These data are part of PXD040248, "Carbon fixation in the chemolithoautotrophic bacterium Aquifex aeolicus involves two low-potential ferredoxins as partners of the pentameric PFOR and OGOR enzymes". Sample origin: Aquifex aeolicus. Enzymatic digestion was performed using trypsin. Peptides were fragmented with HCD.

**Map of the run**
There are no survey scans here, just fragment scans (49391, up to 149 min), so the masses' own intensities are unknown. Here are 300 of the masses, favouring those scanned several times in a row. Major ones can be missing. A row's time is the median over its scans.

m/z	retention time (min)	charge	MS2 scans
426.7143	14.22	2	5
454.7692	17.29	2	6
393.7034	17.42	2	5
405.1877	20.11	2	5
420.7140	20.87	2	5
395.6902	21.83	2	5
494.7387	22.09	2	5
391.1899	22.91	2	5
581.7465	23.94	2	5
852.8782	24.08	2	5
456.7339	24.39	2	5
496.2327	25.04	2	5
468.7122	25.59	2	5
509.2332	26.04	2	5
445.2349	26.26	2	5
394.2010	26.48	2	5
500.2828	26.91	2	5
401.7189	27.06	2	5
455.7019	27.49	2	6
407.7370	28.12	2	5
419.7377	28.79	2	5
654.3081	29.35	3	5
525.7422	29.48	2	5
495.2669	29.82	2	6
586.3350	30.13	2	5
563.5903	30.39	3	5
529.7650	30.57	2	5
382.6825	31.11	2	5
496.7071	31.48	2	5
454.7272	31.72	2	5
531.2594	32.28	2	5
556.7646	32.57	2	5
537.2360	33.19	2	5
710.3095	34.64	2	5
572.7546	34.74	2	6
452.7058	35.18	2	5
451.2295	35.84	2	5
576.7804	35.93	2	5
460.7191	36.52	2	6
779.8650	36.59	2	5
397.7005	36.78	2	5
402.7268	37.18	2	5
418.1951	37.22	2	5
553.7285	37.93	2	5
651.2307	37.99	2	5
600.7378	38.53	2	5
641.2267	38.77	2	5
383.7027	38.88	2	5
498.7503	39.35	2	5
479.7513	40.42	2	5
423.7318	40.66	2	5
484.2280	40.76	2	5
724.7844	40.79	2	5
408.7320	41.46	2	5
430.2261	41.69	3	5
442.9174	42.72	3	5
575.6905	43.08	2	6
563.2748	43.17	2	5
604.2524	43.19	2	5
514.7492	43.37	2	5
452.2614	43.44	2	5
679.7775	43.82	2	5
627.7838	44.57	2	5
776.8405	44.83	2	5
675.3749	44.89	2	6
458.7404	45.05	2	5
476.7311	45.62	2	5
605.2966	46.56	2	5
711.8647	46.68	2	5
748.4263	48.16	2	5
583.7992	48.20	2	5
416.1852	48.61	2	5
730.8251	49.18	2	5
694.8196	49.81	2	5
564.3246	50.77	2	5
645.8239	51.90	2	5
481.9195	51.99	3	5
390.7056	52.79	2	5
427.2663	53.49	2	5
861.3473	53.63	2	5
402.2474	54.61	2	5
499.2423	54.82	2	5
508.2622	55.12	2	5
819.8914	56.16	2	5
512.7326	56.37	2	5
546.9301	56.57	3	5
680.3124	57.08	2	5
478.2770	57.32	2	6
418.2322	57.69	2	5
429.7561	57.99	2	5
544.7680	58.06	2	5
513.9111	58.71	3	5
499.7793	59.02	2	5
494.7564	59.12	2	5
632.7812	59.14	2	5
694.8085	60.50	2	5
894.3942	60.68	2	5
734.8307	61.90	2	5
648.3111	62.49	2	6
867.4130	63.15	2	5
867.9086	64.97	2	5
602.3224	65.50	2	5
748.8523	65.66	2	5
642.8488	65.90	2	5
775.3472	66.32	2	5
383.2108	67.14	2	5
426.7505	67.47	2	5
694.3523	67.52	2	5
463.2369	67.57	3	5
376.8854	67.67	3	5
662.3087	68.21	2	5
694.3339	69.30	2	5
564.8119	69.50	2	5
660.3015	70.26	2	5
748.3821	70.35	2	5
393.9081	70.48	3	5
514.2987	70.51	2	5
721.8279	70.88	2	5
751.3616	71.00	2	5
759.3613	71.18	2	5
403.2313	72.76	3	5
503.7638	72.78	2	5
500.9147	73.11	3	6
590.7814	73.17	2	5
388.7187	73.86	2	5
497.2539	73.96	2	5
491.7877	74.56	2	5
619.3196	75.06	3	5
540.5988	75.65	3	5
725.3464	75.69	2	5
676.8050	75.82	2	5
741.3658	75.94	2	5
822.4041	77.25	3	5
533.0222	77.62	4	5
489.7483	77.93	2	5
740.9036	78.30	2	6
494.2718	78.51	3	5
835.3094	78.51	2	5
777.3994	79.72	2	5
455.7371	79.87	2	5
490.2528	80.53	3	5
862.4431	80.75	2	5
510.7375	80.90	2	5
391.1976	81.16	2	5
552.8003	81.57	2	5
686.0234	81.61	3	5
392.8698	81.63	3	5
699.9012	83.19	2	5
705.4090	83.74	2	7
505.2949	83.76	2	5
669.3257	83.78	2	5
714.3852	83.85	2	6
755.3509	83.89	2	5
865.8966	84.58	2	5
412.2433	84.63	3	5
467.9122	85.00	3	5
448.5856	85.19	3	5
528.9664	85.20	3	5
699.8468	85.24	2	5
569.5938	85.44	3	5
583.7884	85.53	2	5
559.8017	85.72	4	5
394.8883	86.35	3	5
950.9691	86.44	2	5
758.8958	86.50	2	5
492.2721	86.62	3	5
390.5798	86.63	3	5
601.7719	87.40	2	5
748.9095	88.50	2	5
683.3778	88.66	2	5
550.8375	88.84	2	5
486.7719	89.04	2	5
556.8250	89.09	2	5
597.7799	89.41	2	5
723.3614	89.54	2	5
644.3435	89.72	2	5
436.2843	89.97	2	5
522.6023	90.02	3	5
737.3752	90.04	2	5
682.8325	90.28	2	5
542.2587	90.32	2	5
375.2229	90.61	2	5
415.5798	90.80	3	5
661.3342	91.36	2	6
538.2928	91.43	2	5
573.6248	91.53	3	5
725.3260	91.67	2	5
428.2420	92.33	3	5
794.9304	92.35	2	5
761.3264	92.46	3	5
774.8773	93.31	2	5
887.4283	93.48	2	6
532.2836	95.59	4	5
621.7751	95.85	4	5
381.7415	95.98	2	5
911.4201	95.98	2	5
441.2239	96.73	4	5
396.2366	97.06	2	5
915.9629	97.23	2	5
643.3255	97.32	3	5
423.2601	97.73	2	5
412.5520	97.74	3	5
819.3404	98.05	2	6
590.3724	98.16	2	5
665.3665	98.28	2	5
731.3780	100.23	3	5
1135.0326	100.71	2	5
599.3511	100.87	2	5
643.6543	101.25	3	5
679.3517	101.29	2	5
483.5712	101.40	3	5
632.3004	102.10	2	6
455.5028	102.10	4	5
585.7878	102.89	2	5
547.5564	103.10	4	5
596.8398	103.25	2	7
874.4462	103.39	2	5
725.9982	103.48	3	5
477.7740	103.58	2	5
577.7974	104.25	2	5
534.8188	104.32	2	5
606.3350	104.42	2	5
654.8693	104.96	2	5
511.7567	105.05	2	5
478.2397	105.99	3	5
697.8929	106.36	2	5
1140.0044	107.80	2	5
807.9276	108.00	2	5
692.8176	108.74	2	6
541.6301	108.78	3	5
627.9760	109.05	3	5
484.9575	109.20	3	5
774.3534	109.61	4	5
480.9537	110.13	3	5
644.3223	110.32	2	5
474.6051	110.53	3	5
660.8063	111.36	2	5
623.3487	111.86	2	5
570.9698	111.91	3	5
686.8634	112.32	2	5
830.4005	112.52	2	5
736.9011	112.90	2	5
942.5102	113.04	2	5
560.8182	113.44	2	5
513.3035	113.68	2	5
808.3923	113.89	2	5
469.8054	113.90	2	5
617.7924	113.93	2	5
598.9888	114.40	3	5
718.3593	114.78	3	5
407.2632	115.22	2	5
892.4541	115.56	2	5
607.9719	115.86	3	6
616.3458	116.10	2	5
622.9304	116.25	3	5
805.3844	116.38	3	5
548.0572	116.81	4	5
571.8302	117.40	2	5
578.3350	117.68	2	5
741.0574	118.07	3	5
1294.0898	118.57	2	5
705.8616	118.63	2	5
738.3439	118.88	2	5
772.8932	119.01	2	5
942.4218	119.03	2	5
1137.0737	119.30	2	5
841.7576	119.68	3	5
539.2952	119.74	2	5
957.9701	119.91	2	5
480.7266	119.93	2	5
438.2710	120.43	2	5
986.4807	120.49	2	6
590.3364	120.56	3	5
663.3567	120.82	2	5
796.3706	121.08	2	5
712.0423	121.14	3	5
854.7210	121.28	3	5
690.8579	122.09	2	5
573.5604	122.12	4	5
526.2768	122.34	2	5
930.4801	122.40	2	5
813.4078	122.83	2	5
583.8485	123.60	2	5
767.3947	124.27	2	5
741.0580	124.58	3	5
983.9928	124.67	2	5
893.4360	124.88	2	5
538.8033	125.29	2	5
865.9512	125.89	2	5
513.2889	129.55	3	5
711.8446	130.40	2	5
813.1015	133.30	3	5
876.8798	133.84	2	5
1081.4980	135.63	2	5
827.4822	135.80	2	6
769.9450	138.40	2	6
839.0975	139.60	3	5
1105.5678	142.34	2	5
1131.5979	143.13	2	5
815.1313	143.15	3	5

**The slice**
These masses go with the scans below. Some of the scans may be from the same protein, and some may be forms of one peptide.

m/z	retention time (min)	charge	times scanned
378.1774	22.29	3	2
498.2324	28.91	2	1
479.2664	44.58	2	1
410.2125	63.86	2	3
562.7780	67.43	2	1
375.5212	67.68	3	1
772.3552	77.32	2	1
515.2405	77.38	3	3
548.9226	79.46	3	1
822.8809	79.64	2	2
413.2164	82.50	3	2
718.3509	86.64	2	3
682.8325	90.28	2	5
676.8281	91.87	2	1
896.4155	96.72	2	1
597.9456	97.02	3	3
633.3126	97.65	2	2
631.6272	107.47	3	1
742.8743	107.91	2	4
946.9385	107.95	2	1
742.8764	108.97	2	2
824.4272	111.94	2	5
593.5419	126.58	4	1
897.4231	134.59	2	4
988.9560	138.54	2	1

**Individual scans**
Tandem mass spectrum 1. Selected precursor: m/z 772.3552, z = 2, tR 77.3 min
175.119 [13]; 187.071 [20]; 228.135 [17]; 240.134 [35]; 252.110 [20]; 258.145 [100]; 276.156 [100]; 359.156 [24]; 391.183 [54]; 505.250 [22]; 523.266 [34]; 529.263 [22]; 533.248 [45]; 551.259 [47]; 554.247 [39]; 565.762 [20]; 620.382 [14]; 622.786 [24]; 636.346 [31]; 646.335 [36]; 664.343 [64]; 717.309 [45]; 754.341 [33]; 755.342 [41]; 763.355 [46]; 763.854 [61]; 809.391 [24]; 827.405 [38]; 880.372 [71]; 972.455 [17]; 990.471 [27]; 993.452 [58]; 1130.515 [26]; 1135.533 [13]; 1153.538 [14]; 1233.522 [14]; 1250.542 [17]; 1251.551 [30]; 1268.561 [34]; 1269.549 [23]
What each peak is:
y2	276.156
y3	391.183
y4	554.247
y5	717.309
y6	880.372
y7	993.452
y8	1130.515
y8++	565.762
y9++	622.786
b2	187.071
b5	551.259
b6	664.343
b7	827.405
b8	990.471
b9	1153.538
b10	1268.561
y2-H2O	258.145
b5-H2O	533.248
b6-H2O	646.335
b7-H2O	809.391
b8-H2O	972.455
b10-H2O	1250.542
a5	523.266
a6	636.346
precursor-H2O++	763.355
LN internal	228.135
NH internal	252.110
precursor-H2O++ 13C	763.854
Plausible peptides:
1. EGLNHIYYYDEK: 0.99

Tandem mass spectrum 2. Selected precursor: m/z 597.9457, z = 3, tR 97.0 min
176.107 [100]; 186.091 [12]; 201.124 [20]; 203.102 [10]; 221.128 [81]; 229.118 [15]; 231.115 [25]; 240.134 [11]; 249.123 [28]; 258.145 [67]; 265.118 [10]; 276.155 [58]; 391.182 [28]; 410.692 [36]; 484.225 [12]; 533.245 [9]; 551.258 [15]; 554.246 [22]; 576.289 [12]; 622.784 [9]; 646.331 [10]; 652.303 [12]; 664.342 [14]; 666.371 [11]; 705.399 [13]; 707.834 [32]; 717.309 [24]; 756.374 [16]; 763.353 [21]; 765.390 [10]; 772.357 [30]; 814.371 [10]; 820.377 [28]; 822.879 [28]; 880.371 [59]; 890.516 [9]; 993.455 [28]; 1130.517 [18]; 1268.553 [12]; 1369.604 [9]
Compared with scan 1, this peptide measures about 248.12 Da heavier. Shared peaks include scan 1's y2, y3, y4, y5, y6, y7, y8 and y9++.
What each peak is:
y2	276.155
y3	391.182
y4	554.246
y5	717.309
y6	880.371
y7	993.455
y8	1130.517
y9++	622.784
y11++	707.834
y12++	772.357
y13++	822.879
b2	249.123
y2-H2O	258.145
y12-H2O++	763.353
b2-H2O	231.115
a2	221.128
Plausible peptides:
1. FTEGLNHIYYYDEK: 0.99

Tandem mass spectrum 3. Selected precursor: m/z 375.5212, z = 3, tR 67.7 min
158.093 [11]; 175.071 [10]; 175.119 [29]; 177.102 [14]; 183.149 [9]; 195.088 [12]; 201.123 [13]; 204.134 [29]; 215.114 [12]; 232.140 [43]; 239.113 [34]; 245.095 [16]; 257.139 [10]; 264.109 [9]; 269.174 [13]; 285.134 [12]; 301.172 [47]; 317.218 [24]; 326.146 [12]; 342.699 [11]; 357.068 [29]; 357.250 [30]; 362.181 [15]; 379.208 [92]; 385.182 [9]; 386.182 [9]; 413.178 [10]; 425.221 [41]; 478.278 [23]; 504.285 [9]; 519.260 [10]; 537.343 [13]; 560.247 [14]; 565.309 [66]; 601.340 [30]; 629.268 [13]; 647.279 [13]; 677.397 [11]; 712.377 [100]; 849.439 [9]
What each peak is:
y1	175.119
y2	232.140
y3	379.208
y4	478.278
y5	565.309
y6	712.377
y7	849.439
y7++	425.221
y9++	519.260
b2	175.071
b4	413.178
b5	560.247
b6	647.279
y1-NH3	158.093
y2-NH3	215.114
y3-NH3	362.181
b6-H2O	629.268
a4	385.182
TH internal	239.113
HF-CO internal	257.139
HF internal	285.134
STH internal	326.146
THF internal	386.182
Plausible peptides:
1. SSTHFSVFGR: 0.99

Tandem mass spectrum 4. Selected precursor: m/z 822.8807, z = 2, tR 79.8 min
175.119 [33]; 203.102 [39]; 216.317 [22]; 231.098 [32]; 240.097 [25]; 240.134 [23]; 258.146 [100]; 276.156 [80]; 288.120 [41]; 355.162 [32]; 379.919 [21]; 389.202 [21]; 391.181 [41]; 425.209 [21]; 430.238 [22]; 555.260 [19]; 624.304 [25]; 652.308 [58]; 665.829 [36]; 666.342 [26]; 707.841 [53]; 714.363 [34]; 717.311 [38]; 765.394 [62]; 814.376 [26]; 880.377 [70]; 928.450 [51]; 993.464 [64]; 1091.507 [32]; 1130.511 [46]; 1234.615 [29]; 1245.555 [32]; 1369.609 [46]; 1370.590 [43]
Compared with scan 1, the neutral mass is about 101.05 Da heavier. The peaks in common include that scan's y2, y3, y5, y6, y7 and y8. Moved by the same mass: scan 1's b2 to 288.120 (b3 here), b5 to 652.308 (b6 here), b6 to 765.394 (b7 here), b7 to 928.450 (b8 here), b8 to 1091.507 (b9 here).
What each peak is:
y2	276.156
y3	391.181
y5	717.311
y6	880.377
y7	993.464
y8	1130.511
y11++	707.841
b2	231.098
b3	288.120
b6	652.308
b7	765.394
b8	928.450
b9	1091.507
b11	1369.609
y2-H2O	258.146
a2	203.102
precursor-NH3++	814.376
Plausible peptides:
1. TEGLNHIYYYDEK: 0.99

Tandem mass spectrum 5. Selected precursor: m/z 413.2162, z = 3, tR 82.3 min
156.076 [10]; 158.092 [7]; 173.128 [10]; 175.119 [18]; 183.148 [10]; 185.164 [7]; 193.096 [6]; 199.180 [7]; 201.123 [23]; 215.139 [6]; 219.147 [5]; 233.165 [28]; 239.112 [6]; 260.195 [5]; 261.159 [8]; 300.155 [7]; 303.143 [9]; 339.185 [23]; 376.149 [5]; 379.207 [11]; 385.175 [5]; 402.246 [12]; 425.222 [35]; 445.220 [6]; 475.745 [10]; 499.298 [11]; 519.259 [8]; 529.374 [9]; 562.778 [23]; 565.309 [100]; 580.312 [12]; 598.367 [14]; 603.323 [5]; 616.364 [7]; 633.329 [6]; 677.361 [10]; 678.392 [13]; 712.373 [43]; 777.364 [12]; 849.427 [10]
Against scan 3, the neutral mass is about 113.09 Da heavier. Recurring here: scan 3's y1, y3, y5, y6, y7, y7++ and y9++.
What each peak is:
y1	175.119
y3	379.207
y5	565.309
y6	712.373
y7	849.427
y7++	425.222
y8++	475.745
y9++	519.259
y10++	562.778
b2	201.123
y1-NH3	158.092
a2	173.128
TH internal	239.112
Plausible peptides:
1. LSSTHFSVFGR: 0.99

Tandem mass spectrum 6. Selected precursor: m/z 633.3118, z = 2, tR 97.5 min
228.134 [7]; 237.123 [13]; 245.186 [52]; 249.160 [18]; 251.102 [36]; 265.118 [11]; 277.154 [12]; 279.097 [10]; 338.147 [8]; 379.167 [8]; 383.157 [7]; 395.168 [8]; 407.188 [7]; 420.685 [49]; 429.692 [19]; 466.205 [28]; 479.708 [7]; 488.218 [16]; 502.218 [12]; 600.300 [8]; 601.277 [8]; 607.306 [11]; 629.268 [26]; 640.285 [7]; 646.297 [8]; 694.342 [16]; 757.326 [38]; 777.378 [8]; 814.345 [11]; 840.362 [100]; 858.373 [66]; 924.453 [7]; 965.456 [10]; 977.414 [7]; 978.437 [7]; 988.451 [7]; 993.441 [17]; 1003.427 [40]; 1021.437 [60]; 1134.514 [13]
What each peak is:
y2	245.186
b3	338.147
b4	395.168
b5	466.205
b6	629.268
b7	757.326
b7++	379.167
b8	858.373
b8++	429.692
b9	1021.437
b10	1134.514
b8-H2O	840.362
b8-H2O++	420.685
b9-H2O	1003.427
b9-H2O++	502.218
a6	601.277
a9	993.441
TY-CO internal	237.123
YL-CO internal	249.160
TY internal	265.118
YL internal	277.154
Plausible peptides:
1. AEHGAYQTYLL: 0.99

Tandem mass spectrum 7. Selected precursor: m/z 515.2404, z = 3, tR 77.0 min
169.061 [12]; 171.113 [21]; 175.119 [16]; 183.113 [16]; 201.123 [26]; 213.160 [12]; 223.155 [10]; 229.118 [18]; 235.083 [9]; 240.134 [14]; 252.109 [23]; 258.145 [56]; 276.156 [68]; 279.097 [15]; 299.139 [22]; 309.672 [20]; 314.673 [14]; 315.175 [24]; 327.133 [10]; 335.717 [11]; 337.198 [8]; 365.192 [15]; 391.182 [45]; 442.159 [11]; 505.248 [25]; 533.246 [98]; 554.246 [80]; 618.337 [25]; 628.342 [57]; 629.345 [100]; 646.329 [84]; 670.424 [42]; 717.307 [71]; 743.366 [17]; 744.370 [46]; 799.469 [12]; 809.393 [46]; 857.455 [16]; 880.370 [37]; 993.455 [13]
The same neutral mass as scan 1, at another charge and at about the same time. Shared peaks include that scan's y2, y3, y4, y5, y6 and y7.
What each peak is:
y2	276.156
y3	391.182
y4	554.246
y5	717.307
y6	880.370
y7	993.455
y2-H2O	258.145
b2-H2O	169.061
b5-H2O	533.246
b6-H2O	646.329
b7-H2O	809.393
GL internal	171.113
NH internal	252.109
YD internal	279.097
YY-CO internal	299.139
YY internal	327.133
LNH internal	365.192
YYD internal	442.159
Plausible peptides:
1. EGLNHIYYYDEK: 0.99

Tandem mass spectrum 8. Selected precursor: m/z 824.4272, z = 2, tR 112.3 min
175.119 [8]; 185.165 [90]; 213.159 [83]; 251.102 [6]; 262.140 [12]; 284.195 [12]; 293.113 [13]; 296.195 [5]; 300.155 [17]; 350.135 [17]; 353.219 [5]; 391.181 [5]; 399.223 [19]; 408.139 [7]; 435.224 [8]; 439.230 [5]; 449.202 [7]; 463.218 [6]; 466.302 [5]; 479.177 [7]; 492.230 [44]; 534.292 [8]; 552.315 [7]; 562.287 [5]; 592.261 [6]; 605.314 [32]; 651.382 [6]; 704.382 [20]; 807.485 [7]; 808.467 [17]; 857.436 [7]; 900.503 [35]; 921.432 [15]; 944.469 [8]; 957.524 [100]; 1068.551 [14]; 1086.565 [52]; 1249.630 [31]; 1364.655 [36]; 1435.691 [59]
What each peak is:
y2	262.140
y3	391.181
y4	492.230
y5	605.314
y6	704.382
y8	900.503
y9	957.524
y10	1086.565
y11	1249.630
y12	1364.655
y13	1435.691
b2	213.159
b3	284.195
b4	399.223
b5	562.287
b9	944.469
y10-H2O	1068.551
a2	185.165
a5	534.292
YE internal	293.113
PVV internal	296.195
LAD internal	300.155
ADY internal	350.135
GPVV internal	353.219
DYE internal	408.139
LADY internal	463.218
ADYE internal	479.177
Plausible peptides:
1. VLADYEGPVVITEDK: 0.99

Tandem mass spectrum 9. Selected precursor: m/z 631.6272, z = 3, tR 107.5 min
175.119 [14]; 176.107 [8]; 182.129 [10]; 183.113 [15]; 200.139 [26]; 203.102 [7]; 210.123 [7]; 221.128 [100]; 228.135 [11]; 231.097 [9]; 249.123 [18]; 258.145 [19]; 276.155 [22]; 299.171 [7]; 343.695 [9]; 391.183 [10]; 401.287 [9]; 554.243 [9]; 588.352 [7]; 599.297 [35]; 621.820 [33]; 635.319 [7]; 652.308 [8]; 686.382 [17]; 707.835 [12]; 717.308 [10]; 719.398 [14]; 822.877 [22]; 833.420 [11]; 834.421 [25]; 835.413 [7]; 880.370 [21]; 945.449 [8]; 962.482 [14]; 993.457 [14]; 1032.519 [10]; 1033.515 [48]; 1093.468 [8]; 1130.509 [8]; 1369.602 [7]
Against scan 2, the neutral mass is about 101.04 Da heavier. Recurring here: that scan's y3, y4, y5, y6, y7, y8, y11++ and y13++.
What each peak is:
y2	276.155
y3	391.183
y4	554.243
y5	717.308
y6	880.370
y7	993.457
y8	1130.509
y11++	707.835
y13++	822.877
b2	249.123
y2-H2O	258.145
a2	221.128
TE-CO internal	203.102
TE internal	231.097
Plausible peptides:
1. TFTEGLNHIYYYDEK: 0.99
Another precursor seems to contribute: QVAQDMADILR, 2+, precursor 630.32. Ions: y1 175.119, b2 228.135, b3 299.171, y3 401.287, y7 833.420, y9 1032.519

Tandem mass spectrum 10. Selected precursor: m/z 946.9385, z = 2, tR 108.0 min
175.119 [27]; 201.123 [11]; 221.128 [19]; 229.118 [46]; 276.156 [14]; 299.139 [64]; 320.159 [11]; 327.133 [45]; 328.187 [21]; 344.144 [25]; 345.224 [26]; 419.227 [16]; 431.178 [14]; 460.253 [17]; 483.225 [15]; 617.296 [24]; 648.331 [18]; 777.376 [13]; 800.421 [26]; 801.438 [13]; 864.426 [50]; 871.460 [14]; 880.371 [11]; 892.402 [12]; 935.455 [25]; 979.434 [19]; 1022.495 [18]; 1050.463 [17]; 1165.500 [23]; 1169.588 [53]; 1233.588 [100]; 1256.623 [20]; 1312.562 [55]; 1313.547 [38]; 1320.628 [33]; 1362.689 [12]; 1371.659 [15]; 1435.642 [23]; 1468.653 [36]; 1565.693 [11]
What each peak is:
y1	175.119
y3	345.224
y4	460.253
y8	864.426
y9	935.455
y10	1022.495
y12	1233.588
y12++	617.296
y13	1320.628
y14	1435.642
b2	229.118
b3	328.187
y8-CH4SO	800.421
y9-CH4SO	871.460
y12-CH4SO	1169.588
y13-CH4SO	1256.623
a2	201.123
DVE internal	344.144
VEDS internal	431.178
Plausible peptides:
1. LDVEDSPNSAGSM[Oxidation]IDAVR picked at isotope +1: 0.90

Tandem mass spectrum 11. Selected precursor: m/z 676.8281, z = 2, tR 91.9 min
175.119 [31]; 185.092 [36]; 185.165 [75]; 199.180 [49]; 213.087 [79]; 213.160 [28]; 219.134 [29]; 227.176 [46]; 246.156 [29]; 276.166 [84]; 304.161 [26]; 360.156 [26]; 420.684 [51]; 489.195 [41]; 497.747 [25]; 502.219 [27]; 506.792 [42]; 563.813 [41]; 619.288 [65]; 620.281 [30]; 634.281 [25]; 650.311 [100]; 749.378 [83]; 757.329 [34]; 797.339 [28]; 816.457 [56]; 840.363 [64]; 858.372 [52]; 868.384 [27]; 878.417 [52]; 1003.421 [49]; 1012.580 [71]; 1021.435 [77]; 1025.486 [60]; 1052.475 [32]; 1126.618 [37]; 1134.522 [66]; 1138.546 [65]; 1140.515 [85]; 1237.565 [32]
Compared with scan 6, the neutral mass is about 87.03 Da heavier. The peaks in common include that scan's b7, b8, b9 and b10.
What each peak is:
y2	219.134
b7	757.329
b8	858.372
b9	1021.435
b10	1134.522
b8-H2O	840.363
b8-H2O++	420.684
b9-H2O	1003.421
b9-H2O++	502.219
Plausible peptides:
1. AEHGAYQTYLLS: 0.85
2. other: 0.15

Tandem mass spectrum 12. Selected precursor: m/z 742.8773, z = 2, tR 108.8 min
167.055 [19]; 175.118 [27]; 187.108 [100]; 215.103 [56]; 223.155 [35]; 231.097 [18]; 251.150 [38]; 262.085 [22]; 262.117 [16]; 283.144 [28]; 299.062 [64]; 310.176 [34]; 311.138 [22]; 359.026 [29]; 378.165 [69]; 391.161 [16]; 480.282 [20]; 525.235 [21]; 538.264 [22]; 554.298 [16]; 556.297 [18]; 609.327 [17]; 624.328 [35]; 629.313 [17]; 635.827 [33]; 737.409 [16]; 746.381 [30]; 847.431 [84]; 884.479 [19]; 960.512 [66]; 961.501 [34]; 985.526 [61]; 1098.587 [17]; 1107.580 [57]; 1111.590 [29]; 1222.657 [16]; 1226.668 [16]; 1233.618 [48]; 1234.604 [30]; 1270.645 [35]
What each peak is:
y2	310.176
y4	480.282
y5	609.327
y6	746.381
y7	847.431
y8	960.512
y9	1107.580
y9++	554.298
y10	1270.645
y10++	635.827
b2	215.103
b3	378.165
b4	525.235
a2	187.108
YF-CO internal	283.144
YF internal	311.138
Plausible peptides:
1. DVYFITHEGIYK: 0.99

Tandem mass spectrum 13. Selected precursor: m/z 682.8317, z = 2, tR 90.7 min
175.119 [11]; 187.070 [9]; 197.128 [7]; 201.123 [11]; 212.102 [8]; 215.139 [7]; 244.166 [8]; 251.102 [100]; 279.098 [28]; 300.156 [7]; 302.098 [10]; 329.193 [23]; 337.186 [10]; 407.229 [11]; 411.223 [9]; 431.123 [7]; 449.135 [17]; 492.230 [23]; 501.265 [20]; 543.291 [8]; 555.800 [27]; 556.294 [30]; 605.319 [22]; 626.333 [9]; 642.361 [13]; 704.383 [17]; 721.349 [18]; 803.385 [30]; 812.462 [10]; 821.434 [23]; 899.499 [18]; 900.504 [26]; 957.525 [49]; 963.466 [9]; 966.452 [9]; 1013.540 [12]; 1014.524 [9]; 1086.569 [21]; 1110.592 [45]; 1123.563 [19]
Compared with scan 8, this peptide measures about 283.19 Da lighter. The peaks in common include scan 8's y4, y5, y6, y8, y9 and y10. Shifted by that mass: that scan's b5 to 279.098 (b2 here).
What each peak is:
y4	492.230
y5	605.319
y6	704.383
y8	900.504
y9	957.525
y10	1086.569
b2	279.098
a2	251.102
Plausible peptides:
1. DYEGPVVITEDK: 0.99

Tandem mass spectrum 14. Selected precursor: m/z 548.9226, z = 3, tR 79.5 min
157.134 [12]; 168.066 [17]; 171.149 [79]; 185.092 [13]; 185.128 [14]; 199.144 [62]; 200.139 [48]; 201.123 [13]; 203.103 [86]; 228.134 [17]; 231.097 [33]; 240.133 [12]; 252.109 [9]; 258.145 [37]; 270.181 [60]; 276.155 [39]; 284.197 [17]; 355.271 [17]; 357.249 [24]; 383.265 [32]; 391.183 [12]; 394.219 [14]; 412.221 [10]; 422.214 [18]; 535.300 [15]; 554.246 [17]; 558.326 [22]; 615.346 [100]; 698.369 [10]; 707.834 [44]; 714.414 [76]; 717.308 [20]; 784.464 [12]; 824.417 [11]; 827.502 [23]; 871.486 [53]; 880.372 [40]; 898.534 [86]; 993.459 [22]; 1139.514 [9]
Same neutral mass as scan 4, at another charge and at about the same time. Shared peaks include that scan's b2, y2, y3, y5, y6, y7 and y11++.
What each peak is:
y2	276.155
y3	391.183
y4	554.246
y5	717.308
y6	880.372
y7	993.459
y11++	707.834
b2	231.097
y2-H2O	258.145
a2	203.103
GLNH internal	422.214
Plausible peptides:
1. TEGLNHIYYYDEK: 0.99

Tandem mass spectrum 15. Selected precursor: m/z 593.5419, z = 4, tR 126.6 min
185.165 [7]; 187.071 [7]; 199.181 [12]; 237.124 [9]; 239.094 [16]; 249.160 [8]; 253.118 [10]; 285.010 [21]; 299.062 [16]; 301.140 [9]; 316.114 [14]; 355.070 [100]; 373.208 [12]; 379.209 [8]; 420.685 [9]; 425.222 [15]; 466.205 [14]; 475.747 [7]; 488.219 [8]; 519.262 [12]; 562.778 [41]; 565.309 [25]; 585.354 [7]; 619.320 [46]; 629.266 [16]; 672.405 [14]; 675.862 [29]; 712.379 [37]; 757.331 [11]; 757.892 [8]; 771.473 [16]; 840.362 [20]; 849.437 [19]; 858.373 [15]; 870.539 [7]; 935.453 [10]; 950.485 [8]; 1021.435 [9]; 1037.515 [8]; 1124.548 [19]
Relative to scan 11, the neutral mass is about 1018.50 Da heavier. The peaks in common include that scan's b7, b8 and b9.
What each peak is:
y3	379.209
y5	565.309
y6	712.379
y7	849.437
y7++	425.222
y8	950.485
y8++	475.747
y9	1037.515
y9++	519.262
y10	1124.548
y10++	562.778
y11++	619.320
y12++	675.862
b5	466.205
b6	629.266
b7	757.331
b8	858.373
b9	1021.435
b8-H2O	840.362
b8-H2O++	420.685
Plausible peptides:
1. AEHGAYQTYLLSSTHFSVFGR: 0.99

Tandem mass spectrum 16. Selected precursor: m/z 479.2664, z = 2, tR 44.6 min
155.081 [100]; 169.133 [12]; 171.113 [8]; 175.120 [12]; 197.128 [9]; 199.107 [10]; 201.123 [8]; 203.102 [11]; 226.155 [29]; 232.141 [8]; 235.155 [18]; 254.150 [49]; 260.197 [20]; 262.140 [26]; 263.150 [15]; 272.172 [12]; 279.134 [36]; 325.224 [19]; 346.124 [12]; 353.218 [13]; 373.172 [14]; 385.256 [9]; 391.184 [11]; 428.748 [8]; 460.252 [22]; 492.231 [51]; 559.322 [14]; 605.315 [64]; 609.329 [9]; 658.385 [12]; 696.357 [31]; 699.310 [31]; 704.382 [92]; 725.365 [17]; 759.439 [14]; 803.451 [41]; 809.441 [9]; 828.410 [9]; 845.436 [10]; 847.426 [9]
Against scan 13, the neutral mass is about 407.13 Da lighter. The peaks in common include scan 13's y4, y5 and y6.
What each peak is:
y2	262.140
y3	391.184
y4	492.231
y5	605.315
y6	704.382
y7	803.451
b2	155.081
b3	254.150
b4	353.218
y3-H2O	373.172
a3	226.155
a4	325.224
PV-CO internal	169.133
PV internal	197.128
TED internal	346.124
Plausible peptides:
1. GPVVITEDK: 0.99

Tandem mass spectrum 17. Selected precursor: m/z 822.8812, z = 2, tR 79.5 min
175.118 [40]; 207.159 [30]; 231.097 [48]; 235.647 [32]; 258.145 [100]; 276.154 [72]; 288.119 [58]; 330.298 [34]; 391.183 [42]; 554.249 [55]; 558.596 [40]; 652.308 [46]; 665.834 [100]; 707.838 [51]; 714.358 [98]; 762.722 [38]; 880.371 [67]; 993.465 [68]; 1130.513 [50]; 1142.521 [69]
The same precursor as scan 4 and at about the same time. The peaks in common include that scan's b3, b6, y2, y3, y6, y7, y8 and y11++.
What each peak is:
y2	276.154
y3	391.183
y4	554.249
y6	880.371
y7	993.465
y8	1130.513
y11++	707.838
b2	231.097
b3	288.119
b6	652.308
y2-H2O	258.145
Plausible peptides:
1. TEGLNHIYYYDEK: 0.99

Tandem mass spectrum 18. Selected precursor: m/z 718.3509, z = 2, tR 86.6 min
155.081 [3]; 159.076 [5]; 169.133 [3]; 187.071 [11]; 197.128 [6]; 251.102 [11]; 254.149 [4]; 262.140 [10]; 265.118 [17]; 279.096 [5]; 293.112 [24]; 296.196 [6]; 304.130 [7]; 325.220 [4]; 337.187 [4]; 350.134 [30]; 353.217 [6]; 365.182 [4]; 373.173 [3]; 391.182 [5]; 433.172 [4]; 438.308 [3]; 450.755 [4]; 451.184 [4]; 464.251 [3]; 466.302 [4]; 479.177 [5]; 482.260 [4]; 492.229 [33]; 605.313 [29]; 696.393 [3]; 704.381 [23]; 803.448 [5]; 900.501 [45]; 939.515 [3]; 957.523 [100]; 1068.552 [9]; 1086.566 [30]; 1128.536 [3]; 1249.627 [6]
Compared with scan 13, this peptide measures about 71.04 Da heavier. The peaks in common include scan 13's y4, y5, y6, y8, y9 and y10. Shifted by that mass: that scan's b2 to 350.134 (b3 here).
What each peak is:
y2	262.140
y3	391.182
y4	492.229
y5	605.313
y6	704.381
y7	803.448
y8	900.501
y8++	450.755
y9	957.523
y10	1086.566
y11	1249.627
b2	187.071
b3	350.134
b4	479.177
y3-H2O	373.173
y9-H2O	939.515
y10-H2O	1068.552
a2	159.076
a4	451.184
GP internal	155.081
PV-CO internal	169.133
PV internal	197.128
DY-CO internal	251.102
GPV internal	254.149
YE-CO internal	265.118
DY internal	279.096
YE internal	293.112
PVV internal	296.196
GPVV internal	353.217
Plausible peptides:
1. ADYEGPVVITEDK: 0.99

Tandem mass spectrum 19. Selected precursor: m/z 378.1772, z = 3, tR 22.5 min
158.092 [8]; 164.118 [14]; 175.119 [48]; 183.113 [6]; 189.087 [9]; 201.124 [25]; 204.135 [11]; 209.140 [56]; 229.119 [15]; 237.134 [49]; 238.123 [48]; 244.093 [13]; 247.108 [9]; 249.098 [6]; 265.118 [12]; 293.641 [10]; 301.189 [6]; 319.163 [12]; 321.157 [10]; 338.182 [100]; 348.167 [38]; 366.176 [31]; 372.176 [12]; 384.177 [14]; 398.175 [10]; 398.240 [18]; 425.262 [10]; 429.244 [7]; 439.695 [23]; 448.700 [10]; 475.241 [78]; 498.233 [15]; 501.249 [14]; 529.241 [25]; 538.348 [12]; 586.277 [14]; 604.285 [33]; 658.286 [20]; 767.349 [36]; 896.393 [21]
What each peak is:
y1	175.119
y2	338.182
y3	475.241
y3++	238.123
y4	604.285
y5	767.349
y5++	384.177
y6	896.393
y6++	448.700
y7++	498.233
b2	237.134
b3	366.176
b4	529.241
b5	658.286
b6++	398.175
y1-NH3	158.092
y2-NH3	321.157
y4-H2O	586.277
y4-H2O++	293.641
y6-H2O++	439.695
b3-H2O	348.167
a2	209.140
a4	501.249
precursor-H2O+++	372.176
VE-CO internal	201.124
VE internal	229.119
Plausible peptides:
1. HVEYEHYR: 0.99

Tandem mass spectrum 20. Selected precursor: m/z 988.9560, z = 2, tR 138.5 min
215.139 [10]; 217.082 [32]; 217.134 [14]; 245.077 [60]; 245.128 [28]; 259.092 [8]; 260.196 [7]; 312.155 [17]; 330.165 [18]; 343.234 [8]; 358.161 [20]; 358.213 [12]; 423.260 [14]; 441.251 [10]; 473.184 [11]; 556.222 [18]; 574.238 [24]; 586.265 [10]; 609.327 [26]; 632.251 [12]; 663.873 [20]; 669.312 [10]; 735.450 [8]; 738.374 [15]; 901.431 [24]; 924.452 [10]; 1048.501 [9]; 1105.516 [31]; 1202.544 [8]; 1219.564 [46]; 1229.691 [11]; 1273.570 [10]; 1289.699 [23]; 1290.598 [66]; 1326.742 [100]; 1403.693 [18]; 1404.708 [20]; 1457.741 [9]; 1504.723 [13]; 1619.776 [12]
What each peak is:
y2	260.196
y3	423.260
y5	609.327
y6	738.374
y7	901.431
y8	1048.501
y9	1105.516
y10	1219.564
y11	1290.598
y12	1403.693
y13	1504.723
y14	1619.776
b2	245.077
b3	358.161
b4	473.184
b5	574.238
y10-NH3	1202.544
y11-NH3	1273.570
b5-H2O	556.222
b6-H2O	669.312
a2	217.082
a3	330.165
TL internal	215.139
y12 13C	1404.708
Plausible peptides:
1. DELDTLANGFYEGEYIK: 0.99

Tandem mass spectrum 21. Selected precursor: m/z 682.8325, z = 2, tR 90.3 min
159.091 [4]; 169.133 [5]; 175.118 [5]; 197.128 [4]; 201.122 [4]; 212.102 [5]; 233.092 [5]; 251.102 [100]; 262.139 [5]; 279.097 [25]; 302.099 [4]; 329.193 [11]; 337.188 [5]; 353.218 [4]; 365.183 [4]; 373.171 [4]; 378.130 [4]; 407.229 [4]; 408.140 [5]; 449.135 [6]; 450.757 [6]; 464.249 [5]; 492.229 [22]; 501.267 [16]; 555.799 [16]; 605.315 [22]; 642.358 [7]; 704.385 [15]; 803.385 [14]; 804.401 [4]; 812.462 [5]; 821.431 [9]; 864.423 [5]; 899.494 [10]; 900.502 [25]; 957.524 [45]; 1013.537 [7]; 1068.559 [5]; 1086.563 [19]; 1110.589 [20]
The same precursor as scan 13 and at about the same time. The peaks in common include scan 13's b2, y4, y5, y6, y8, y9 and y10.
What each peak is:
y2	262.139
y4	492.229
y5	605.315
y6	704.385
y8	900.502
y8++	450.757
y9	957.524
y10	1086.563
b2	279.097
b3	408.140
y3-H2O	373.171
y10-H2O	1068.559
a2	251.102
PV-CO internal	169.133
PV internal	197.128
GPVV internal	353.218
Plausible peptides:
1. DYEGPVVITEDK: 0.99

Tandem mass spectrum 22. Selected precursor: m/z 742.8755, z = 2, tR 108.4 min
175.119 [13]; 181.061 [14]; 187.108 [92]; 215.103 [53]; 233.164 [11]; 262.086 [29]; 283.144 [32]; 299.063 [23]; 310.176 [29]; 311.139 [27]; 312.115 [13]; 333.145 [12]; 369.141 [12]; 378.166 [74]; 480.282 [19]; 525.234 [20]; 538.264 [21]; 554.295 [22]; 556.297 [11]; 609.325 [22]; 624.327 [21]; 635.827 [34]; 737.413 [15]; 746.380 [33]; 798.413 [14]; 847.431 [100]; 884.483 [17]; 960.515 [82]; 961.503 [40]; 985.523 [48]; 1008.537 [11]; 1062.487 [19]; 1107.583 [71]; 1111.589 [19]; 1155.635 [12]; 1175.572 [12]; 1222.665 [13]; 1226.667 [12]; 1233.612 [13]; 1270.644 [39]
Same precursor as scan 12 and at about the same time. The peaks in common include scan 12's y5, y6, y7, y8, y9, y9++, y10 and y10++.
What each peak is:
y2	310.176
y4	480.282
y5	609.325
y6	746.380
y7	847.431
y8	960.515
y9	1107.583
y9++	554.295
y10	1270.644
y10++	635.827
b2	215.103
b3	378.166
b4	525.234
b9	1062.487
b10	1175.572
a2	187.108
YF-CO internal	283.144
YF internal	311.139
Plausible peptides:
1. DVYFITHEGIYK: 0.99

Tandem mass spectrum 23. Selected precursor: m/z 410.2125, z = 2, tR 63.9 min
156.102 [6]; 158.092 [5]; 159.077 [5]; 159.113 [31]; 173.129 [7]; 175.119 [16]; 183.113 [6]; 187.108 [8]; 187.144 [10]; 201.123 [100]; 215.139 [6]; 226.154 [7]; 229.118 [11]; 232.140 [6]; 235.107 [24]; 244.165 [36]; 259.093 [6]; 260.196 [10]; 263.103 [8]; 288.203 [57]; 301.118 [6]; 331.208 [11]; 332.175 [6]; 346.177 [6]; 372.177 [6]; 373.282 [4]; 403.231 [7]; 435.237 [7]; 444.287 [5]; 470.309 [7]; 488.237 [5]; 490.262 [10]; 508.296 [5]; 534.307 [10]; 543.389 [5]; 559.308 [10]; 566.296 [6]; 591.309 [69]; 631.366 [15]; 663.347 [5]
What each peak is:
y1	175.119
y2	288.203
y3	403.231
y4	490.262
y5	591.309
b2	229.118
y1-NH3	158.092
a2	201.123
IT-CO internal	187.144
IT internal	215.139
Plausible peptides:
1. DITSDLR: 0.99

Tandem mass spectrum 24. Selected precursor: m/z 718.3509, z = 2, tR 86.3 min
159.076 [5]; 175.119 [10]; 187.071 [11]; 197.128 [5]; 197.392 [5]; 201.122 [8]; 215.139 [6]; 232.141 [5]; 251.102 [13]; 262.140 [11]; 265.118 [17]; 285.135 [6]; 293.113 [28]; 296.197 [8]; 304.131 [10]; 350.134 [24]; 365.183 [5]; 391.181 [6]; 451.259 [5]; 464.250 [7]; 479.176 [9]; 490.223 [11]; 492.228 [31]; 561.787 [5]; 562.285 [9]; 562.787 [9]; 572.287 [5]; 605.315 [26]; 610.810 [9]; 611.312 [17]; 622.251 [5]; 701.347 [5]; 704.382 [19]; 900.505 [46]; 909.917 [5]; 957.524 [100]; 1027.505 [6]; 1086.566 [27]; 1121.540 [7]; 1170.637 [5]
Same precursor as scan 18 and at about the same time. The peaks in common include scan 18's y2, y3, y4, y5, y6, y8, y9 and y10.
What each peak is:
y2	262.140
y3	391.181
y4	492.228
y5	605.315
y6	704.382
y8	900.505
y9	957.524
y10	1086.566
b2	187.071
b3	350.134
b4	479.176
b10-H2O	1027.505
a2	159.076
PV internal	197.128
IT internal	215.139
YE-CO internal	265.118
YE internal	293.113
PVV internal	296.197
Plausible peptides:
1. ADYEGPVVITEDK: 0.99

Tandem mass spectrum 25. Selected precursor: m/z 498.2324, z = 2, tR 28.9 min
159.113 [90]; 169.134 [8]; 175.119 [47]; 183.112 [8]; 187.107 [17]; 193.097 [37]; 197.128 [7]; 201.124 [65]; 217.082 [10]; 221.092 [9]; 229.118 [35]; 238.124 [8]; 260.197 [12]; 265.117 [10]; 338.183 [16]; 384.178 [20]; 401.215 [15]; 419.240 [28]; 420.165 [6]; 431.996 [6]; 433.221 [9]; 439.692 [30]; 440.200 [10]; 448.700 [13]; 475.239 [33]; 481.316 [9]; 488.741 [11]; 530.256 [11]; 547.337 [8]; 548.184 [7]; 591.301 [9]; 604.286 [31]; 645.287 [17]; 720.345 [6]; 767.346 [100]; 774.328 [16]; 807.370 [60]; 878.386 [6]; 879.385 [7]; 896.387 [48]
Relative to scan 19, the neutral mass is about 137.06 Da lighter. Shared peaks include scan 19's y1, y2, y3, y4, y5, y5++, y6 and y6++. Shifted by that mass: that scan's b3 to 229.118 (b2 here).
What each peak is:
y1	175.119
y2	338.183
y3	475.239
y4	604.286
y5	767.346
y5++	384.178
y6	896.387
y6++	448.700
b2	229.118
y6-H2O	878.386
y6-H2O++	439.692
a2	201.124
Plausible peptides:
1. VEYEHYR: 0.99

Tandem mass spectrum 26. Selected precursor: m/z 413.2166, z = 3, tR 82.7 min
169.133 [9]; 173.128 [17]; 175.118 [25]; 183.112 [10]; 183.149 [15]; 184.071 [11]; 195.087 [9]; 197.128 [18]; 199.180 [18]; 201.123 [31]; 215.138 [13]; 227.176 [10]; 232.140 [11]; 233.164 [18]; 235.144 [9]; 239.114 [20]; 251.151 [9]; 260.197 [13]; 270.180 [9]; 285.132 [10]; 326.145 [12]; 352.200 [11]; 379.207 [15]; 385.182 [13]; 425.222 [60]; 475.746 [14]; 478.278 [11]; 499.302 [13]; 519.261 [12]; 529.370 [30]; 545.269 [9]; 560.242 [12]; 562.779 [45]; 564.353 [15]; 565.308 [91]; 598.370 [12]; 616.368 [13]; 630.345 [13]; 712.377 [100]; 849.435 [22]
The same precursor as scan 5 and at about the same time. Shared peaks include that scan's y3, y5, y6, y7, y7++, y8++, y9++ and y10++.
What each peak is:
y1	175.118
y2	232.140
y3	379.207
y4	478.278
y5	565.308
y6	712.377
y7	849.435
y7++	425.222
y8++	475.746
y9++	519.261
y10++	562.779
b2	201.123
b2-H2O	183.112
a2	173.128
TH internal	239.114
HF internal	285.132
STH internal	326.145
Plausible peptides:
1. LSSTHFSVFGR: 0.99

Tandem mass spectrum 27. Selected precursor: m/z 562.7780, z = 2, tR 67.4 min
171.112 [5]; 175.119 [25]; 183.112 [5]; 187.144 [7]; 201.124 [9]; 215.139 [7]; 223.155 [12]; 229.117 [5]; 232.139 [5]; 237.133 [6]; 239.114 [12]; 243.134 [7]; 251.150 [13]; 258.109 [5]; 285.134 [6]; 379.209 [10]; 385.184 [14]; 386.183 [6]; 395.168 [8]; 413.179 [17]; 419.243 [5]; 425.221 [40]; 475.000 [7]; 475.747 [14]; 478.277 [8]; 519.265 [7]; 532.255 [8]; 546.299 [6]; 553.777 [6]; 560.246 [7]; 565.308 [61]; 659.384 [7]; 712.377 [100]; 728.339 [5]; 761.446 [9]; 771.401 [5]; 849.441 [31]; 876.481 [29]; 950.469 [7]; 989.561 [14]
Same neutral mass as scan 3, in a different charge state and at about the same time. Shared peaks include scan 3's y2, y3, y4, y5, y6, y7, y7++ and y9++.
What each peak is:
y1	175.119
y2	232.139
y3	379.209
y4	478.277
y5	565.308
y6	712.377
y7	849.441
y7++	425.221
y8++	475.747
y9++	519.265
b4	413.179
b5	560.246
b3-H2O	258.109
b4-H2O	395.168
b7-H2O	728.339
a4	385.184
a5	532.255
precursor-H2O++	553.777
TH internal	239.114
HF internal	285.134
THF internal	386.183
Plausible peptides:
1. SSTHFSVFGR: 0.99

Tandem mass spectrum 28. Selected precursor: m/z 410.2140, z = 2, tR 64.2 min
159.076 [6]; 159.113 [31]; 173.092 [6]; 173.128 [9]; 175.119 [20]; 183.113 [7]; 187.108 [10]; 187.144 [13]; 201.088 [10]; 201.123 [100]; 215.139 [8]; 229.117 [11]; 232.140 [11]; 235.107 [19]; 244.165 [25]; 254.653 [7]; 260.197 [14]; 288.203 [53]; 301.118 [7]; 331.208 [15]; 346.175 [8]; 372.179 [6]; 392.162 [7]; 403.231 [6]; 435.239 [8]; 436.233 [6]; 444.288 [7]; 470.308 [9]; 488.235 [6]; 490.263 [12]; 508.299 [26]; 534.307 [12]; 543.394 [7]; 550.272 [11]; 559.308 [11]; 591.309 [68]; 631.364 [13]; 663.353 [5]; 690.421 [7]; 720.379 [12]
Same precursor as scan 23 and at about the same time. The peaks in common include that scan's b2, y1, y2, y3, y4 and y5.
What each peak is:
y1	175.119
y2	288.203
y3	403.231
y4	490.263
y5	591.309
b2	229.117
a2	201.123
IT-CO internal	187.144
IT internal	215.139
Plausible peptides:
1. DITSDLR: 0.98

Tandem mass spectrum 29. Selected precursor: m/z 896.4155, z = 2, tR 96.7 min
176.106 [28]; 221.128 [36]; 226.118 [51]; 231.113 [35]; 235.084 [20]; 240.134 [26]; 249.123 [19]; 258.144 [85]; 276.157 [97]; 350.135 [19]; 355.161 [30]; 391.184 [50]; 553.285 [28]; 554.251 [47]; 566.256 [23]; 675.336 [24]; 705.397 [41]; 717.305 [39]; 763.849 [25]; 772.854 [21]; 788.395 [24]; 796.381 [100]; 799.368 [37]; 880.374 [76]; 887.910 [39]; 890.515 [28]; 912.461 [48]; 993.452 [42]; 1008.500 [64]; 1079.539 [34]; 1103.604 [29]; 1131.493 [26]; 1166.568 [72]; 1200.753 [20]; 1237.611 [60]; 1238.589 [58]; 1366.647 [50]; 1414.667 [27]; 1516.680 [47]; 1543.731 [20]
The same neutral mass as scan 2, in a different charge state and at about the same time. Shared peaks include scan 2's b2, y2, y3, y4, y5, y6 and y7.
What each peak is:
y2	276.157
y3	391.184
y4	554.251
y5	717.305
y6	880.374
y7	993.452
y11	1414.667
b2	249.123
b7	799.368
b8	912.461
b10	1238.589
b12	1516.680
y2-H2O	258.144
y12-NH3++	763.849
b2-H2O	231.113
a2	221.128
precursor-NH3++	887.910
Plausible peptides:
1. FTEGLNHIYYYDEK: 0.99

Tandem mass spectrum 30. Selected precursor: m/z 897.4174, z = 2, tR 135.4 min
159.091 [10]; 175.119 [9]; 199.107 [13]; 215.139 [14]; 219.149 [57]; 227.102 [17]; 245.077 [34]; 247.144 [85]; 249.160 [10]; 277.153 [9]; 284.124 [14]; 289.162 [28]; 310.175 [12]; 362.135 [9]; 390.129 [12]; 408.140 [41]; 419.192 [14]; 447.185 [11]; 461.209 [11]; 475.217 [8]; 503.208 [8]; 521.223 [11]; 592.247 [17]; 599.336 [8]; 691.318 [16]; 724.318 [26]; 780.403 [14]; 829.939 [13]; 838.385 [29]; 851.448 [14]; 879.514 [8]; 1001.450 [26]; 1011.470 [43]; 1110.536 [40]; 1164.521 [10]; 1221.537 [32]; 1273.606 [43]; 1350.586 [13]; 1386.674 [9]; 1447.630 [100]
What each peak is:
y2	310.175
y6	780.403
y8	1011.470
y9	1110.536
y10	1273.606
y11	1386.674
b2	245.077
b3	408.140
b4	521.223
b3-H2O	390.129
b4-H2O	503.208
imm. W	159.091
Plausible peptides:
1. EDYLYVC[Carbamidomethyl]AGNWLYK: 0.99

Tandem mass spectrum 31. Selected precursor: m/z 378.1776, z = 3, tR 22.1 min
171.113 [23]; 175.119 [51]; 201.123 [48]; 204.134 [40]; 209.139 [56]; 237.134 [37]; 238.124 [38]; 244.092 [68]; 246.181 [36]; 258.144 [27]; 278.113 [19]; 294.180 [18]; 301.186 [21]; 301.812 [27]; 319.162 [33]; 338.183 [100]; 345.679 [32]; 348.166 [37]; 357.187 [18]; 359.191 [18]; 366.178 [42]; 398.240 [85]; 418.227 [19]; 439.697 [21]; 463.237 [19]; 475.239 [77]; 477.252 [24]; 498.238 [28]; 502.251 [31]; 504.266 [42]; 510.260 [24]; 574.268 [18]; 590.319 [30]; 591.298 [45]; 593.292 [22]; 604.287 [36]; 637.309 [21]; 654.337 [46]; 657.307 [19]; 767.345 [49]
The same precursor as scan 19 and at about the same time. Recurring here: scan 19's b3, y1, y2, y3, y3++, y4, y5 and y7++.
What each peak is:
y1	175.119
y2	338.183
y3	475.239
y3++	238.124
y4	604.287
y5	767.345
y7++	498.238
b2	237.134
b3	366.178
y6-H2O++	439.697
b3-H2O	348.166
a2	209.139
Plausible peptides:
1. HVEYEHYR: 0.99

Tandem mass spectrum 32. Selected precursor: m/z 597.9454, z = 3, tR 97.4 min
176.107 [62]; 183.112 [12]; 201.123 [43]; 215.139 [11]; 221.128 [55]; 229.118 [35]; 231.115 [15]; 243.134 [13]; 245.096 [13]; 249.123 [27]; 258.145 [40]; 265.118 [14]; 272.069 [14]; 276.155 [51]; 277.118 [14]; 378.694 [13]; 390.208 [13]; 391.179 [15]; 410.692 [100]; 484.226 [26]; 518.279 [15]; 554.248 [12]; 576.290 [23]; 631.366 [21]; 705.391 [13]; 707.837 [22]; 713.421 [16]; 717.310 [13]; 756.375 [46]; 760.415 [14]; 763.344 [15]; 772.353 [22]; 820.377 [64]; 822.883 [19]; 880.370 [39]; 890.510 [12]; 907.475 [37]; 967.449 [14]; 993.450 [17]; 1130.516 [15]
Same precursor as scan 2 and at about the same time. Recurring here: scan 2's y4, y5, y6, y7, y8, y11++, y12++ and y13++.
What each peak is:
y2	276.155
y3	391.179
y4	554.248
y5	717.310
y6	880.370
y7	993.450
y8	1130.516
y11++	707.837
y12++	772.353
y13++	822.883
b2	249.123
y2-H2O	258.145
y12-H2O++	763.344
b2-H2O	231.115
a2	221.128
Plausible peptides:
1. FTEGLNHIYYYDEK: 0.99

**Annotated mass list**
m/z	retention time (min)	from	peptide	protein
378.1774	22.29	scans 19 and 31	HVEYEHYR	aq_545
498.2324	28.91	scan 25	VEYEHYR	aq_545
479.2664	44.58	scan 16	GPVVITEDK	aq_545
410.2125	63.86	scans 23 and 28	DITSDLR	aq_545
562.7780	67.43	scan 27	SSTHFSVFGR	aq_545
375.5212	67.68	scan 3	SSTHFSVFGR	aq_545
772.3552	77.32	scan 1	EGLNHIYYYDEK	aq_545
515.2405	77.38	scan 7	EGLNHIYYYDEK	aq_545
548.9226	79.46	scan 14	TEGLNHIYYYDEK	aq_545
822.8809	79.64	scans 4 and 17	TEGLNHIYYYDEK	aq_545
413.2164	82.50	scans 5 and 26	LSSTHFSVFGR	aq_545
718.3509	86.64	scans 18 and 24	ADYEGPVVITEDK	aq_545
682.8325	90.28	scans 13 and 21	DYEGPVVITEDK	aq_545
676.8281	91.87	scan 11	AEHGAYQTYLLS	aq_545
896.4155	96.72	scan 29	FTEGLNHIYYYDEK	aq_545
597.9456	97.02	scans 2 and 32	FTEGLNHIYYYDEK	aq_545
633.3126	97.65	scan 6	AEHGAYQTYLL	aq_545
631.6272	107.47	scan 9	TFTEGLNHIYYYDEK	aq_545
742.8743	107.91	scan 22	DVYFITHEGIYK	aq_545
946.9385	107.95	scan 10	LDVEDSPNSAGSM[Oxidation]IDAVR picked at isotope +1	Myo-inositol-1-phosphate synthase GAPDH-like domain-containing protein (O67641)
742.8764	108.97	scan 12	DVYFITHEGIYK	aq_545
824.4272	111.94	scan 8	VLADYEGPVVITEDK	aq_545
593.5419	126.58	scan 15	AEHGAYQTYLLSSTHFSVFGR	aq_545
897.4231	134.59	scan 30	EDYLYVC[Carbamidomethyl]AGNWLYK	aq_545
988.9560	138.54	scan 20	DELDTLANGFYEGEYIK	aq_545

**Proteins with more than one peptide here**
- Scans 1, 2, 3, 4, 5, 6, 7, 8, 9, 11, 12, 13, 14, 15, 16, 17, 18, 19, 20, 21, 22, 23, 24, 25, 26, 27, 28, 29, 30, 31 and 32: 19 peptides of Uncharacterized protein aq_545 (aq_545, O66822). These scans cover residues 84-102, 133-146, 165-179, 185-222 and 229-251 of its 399 residues.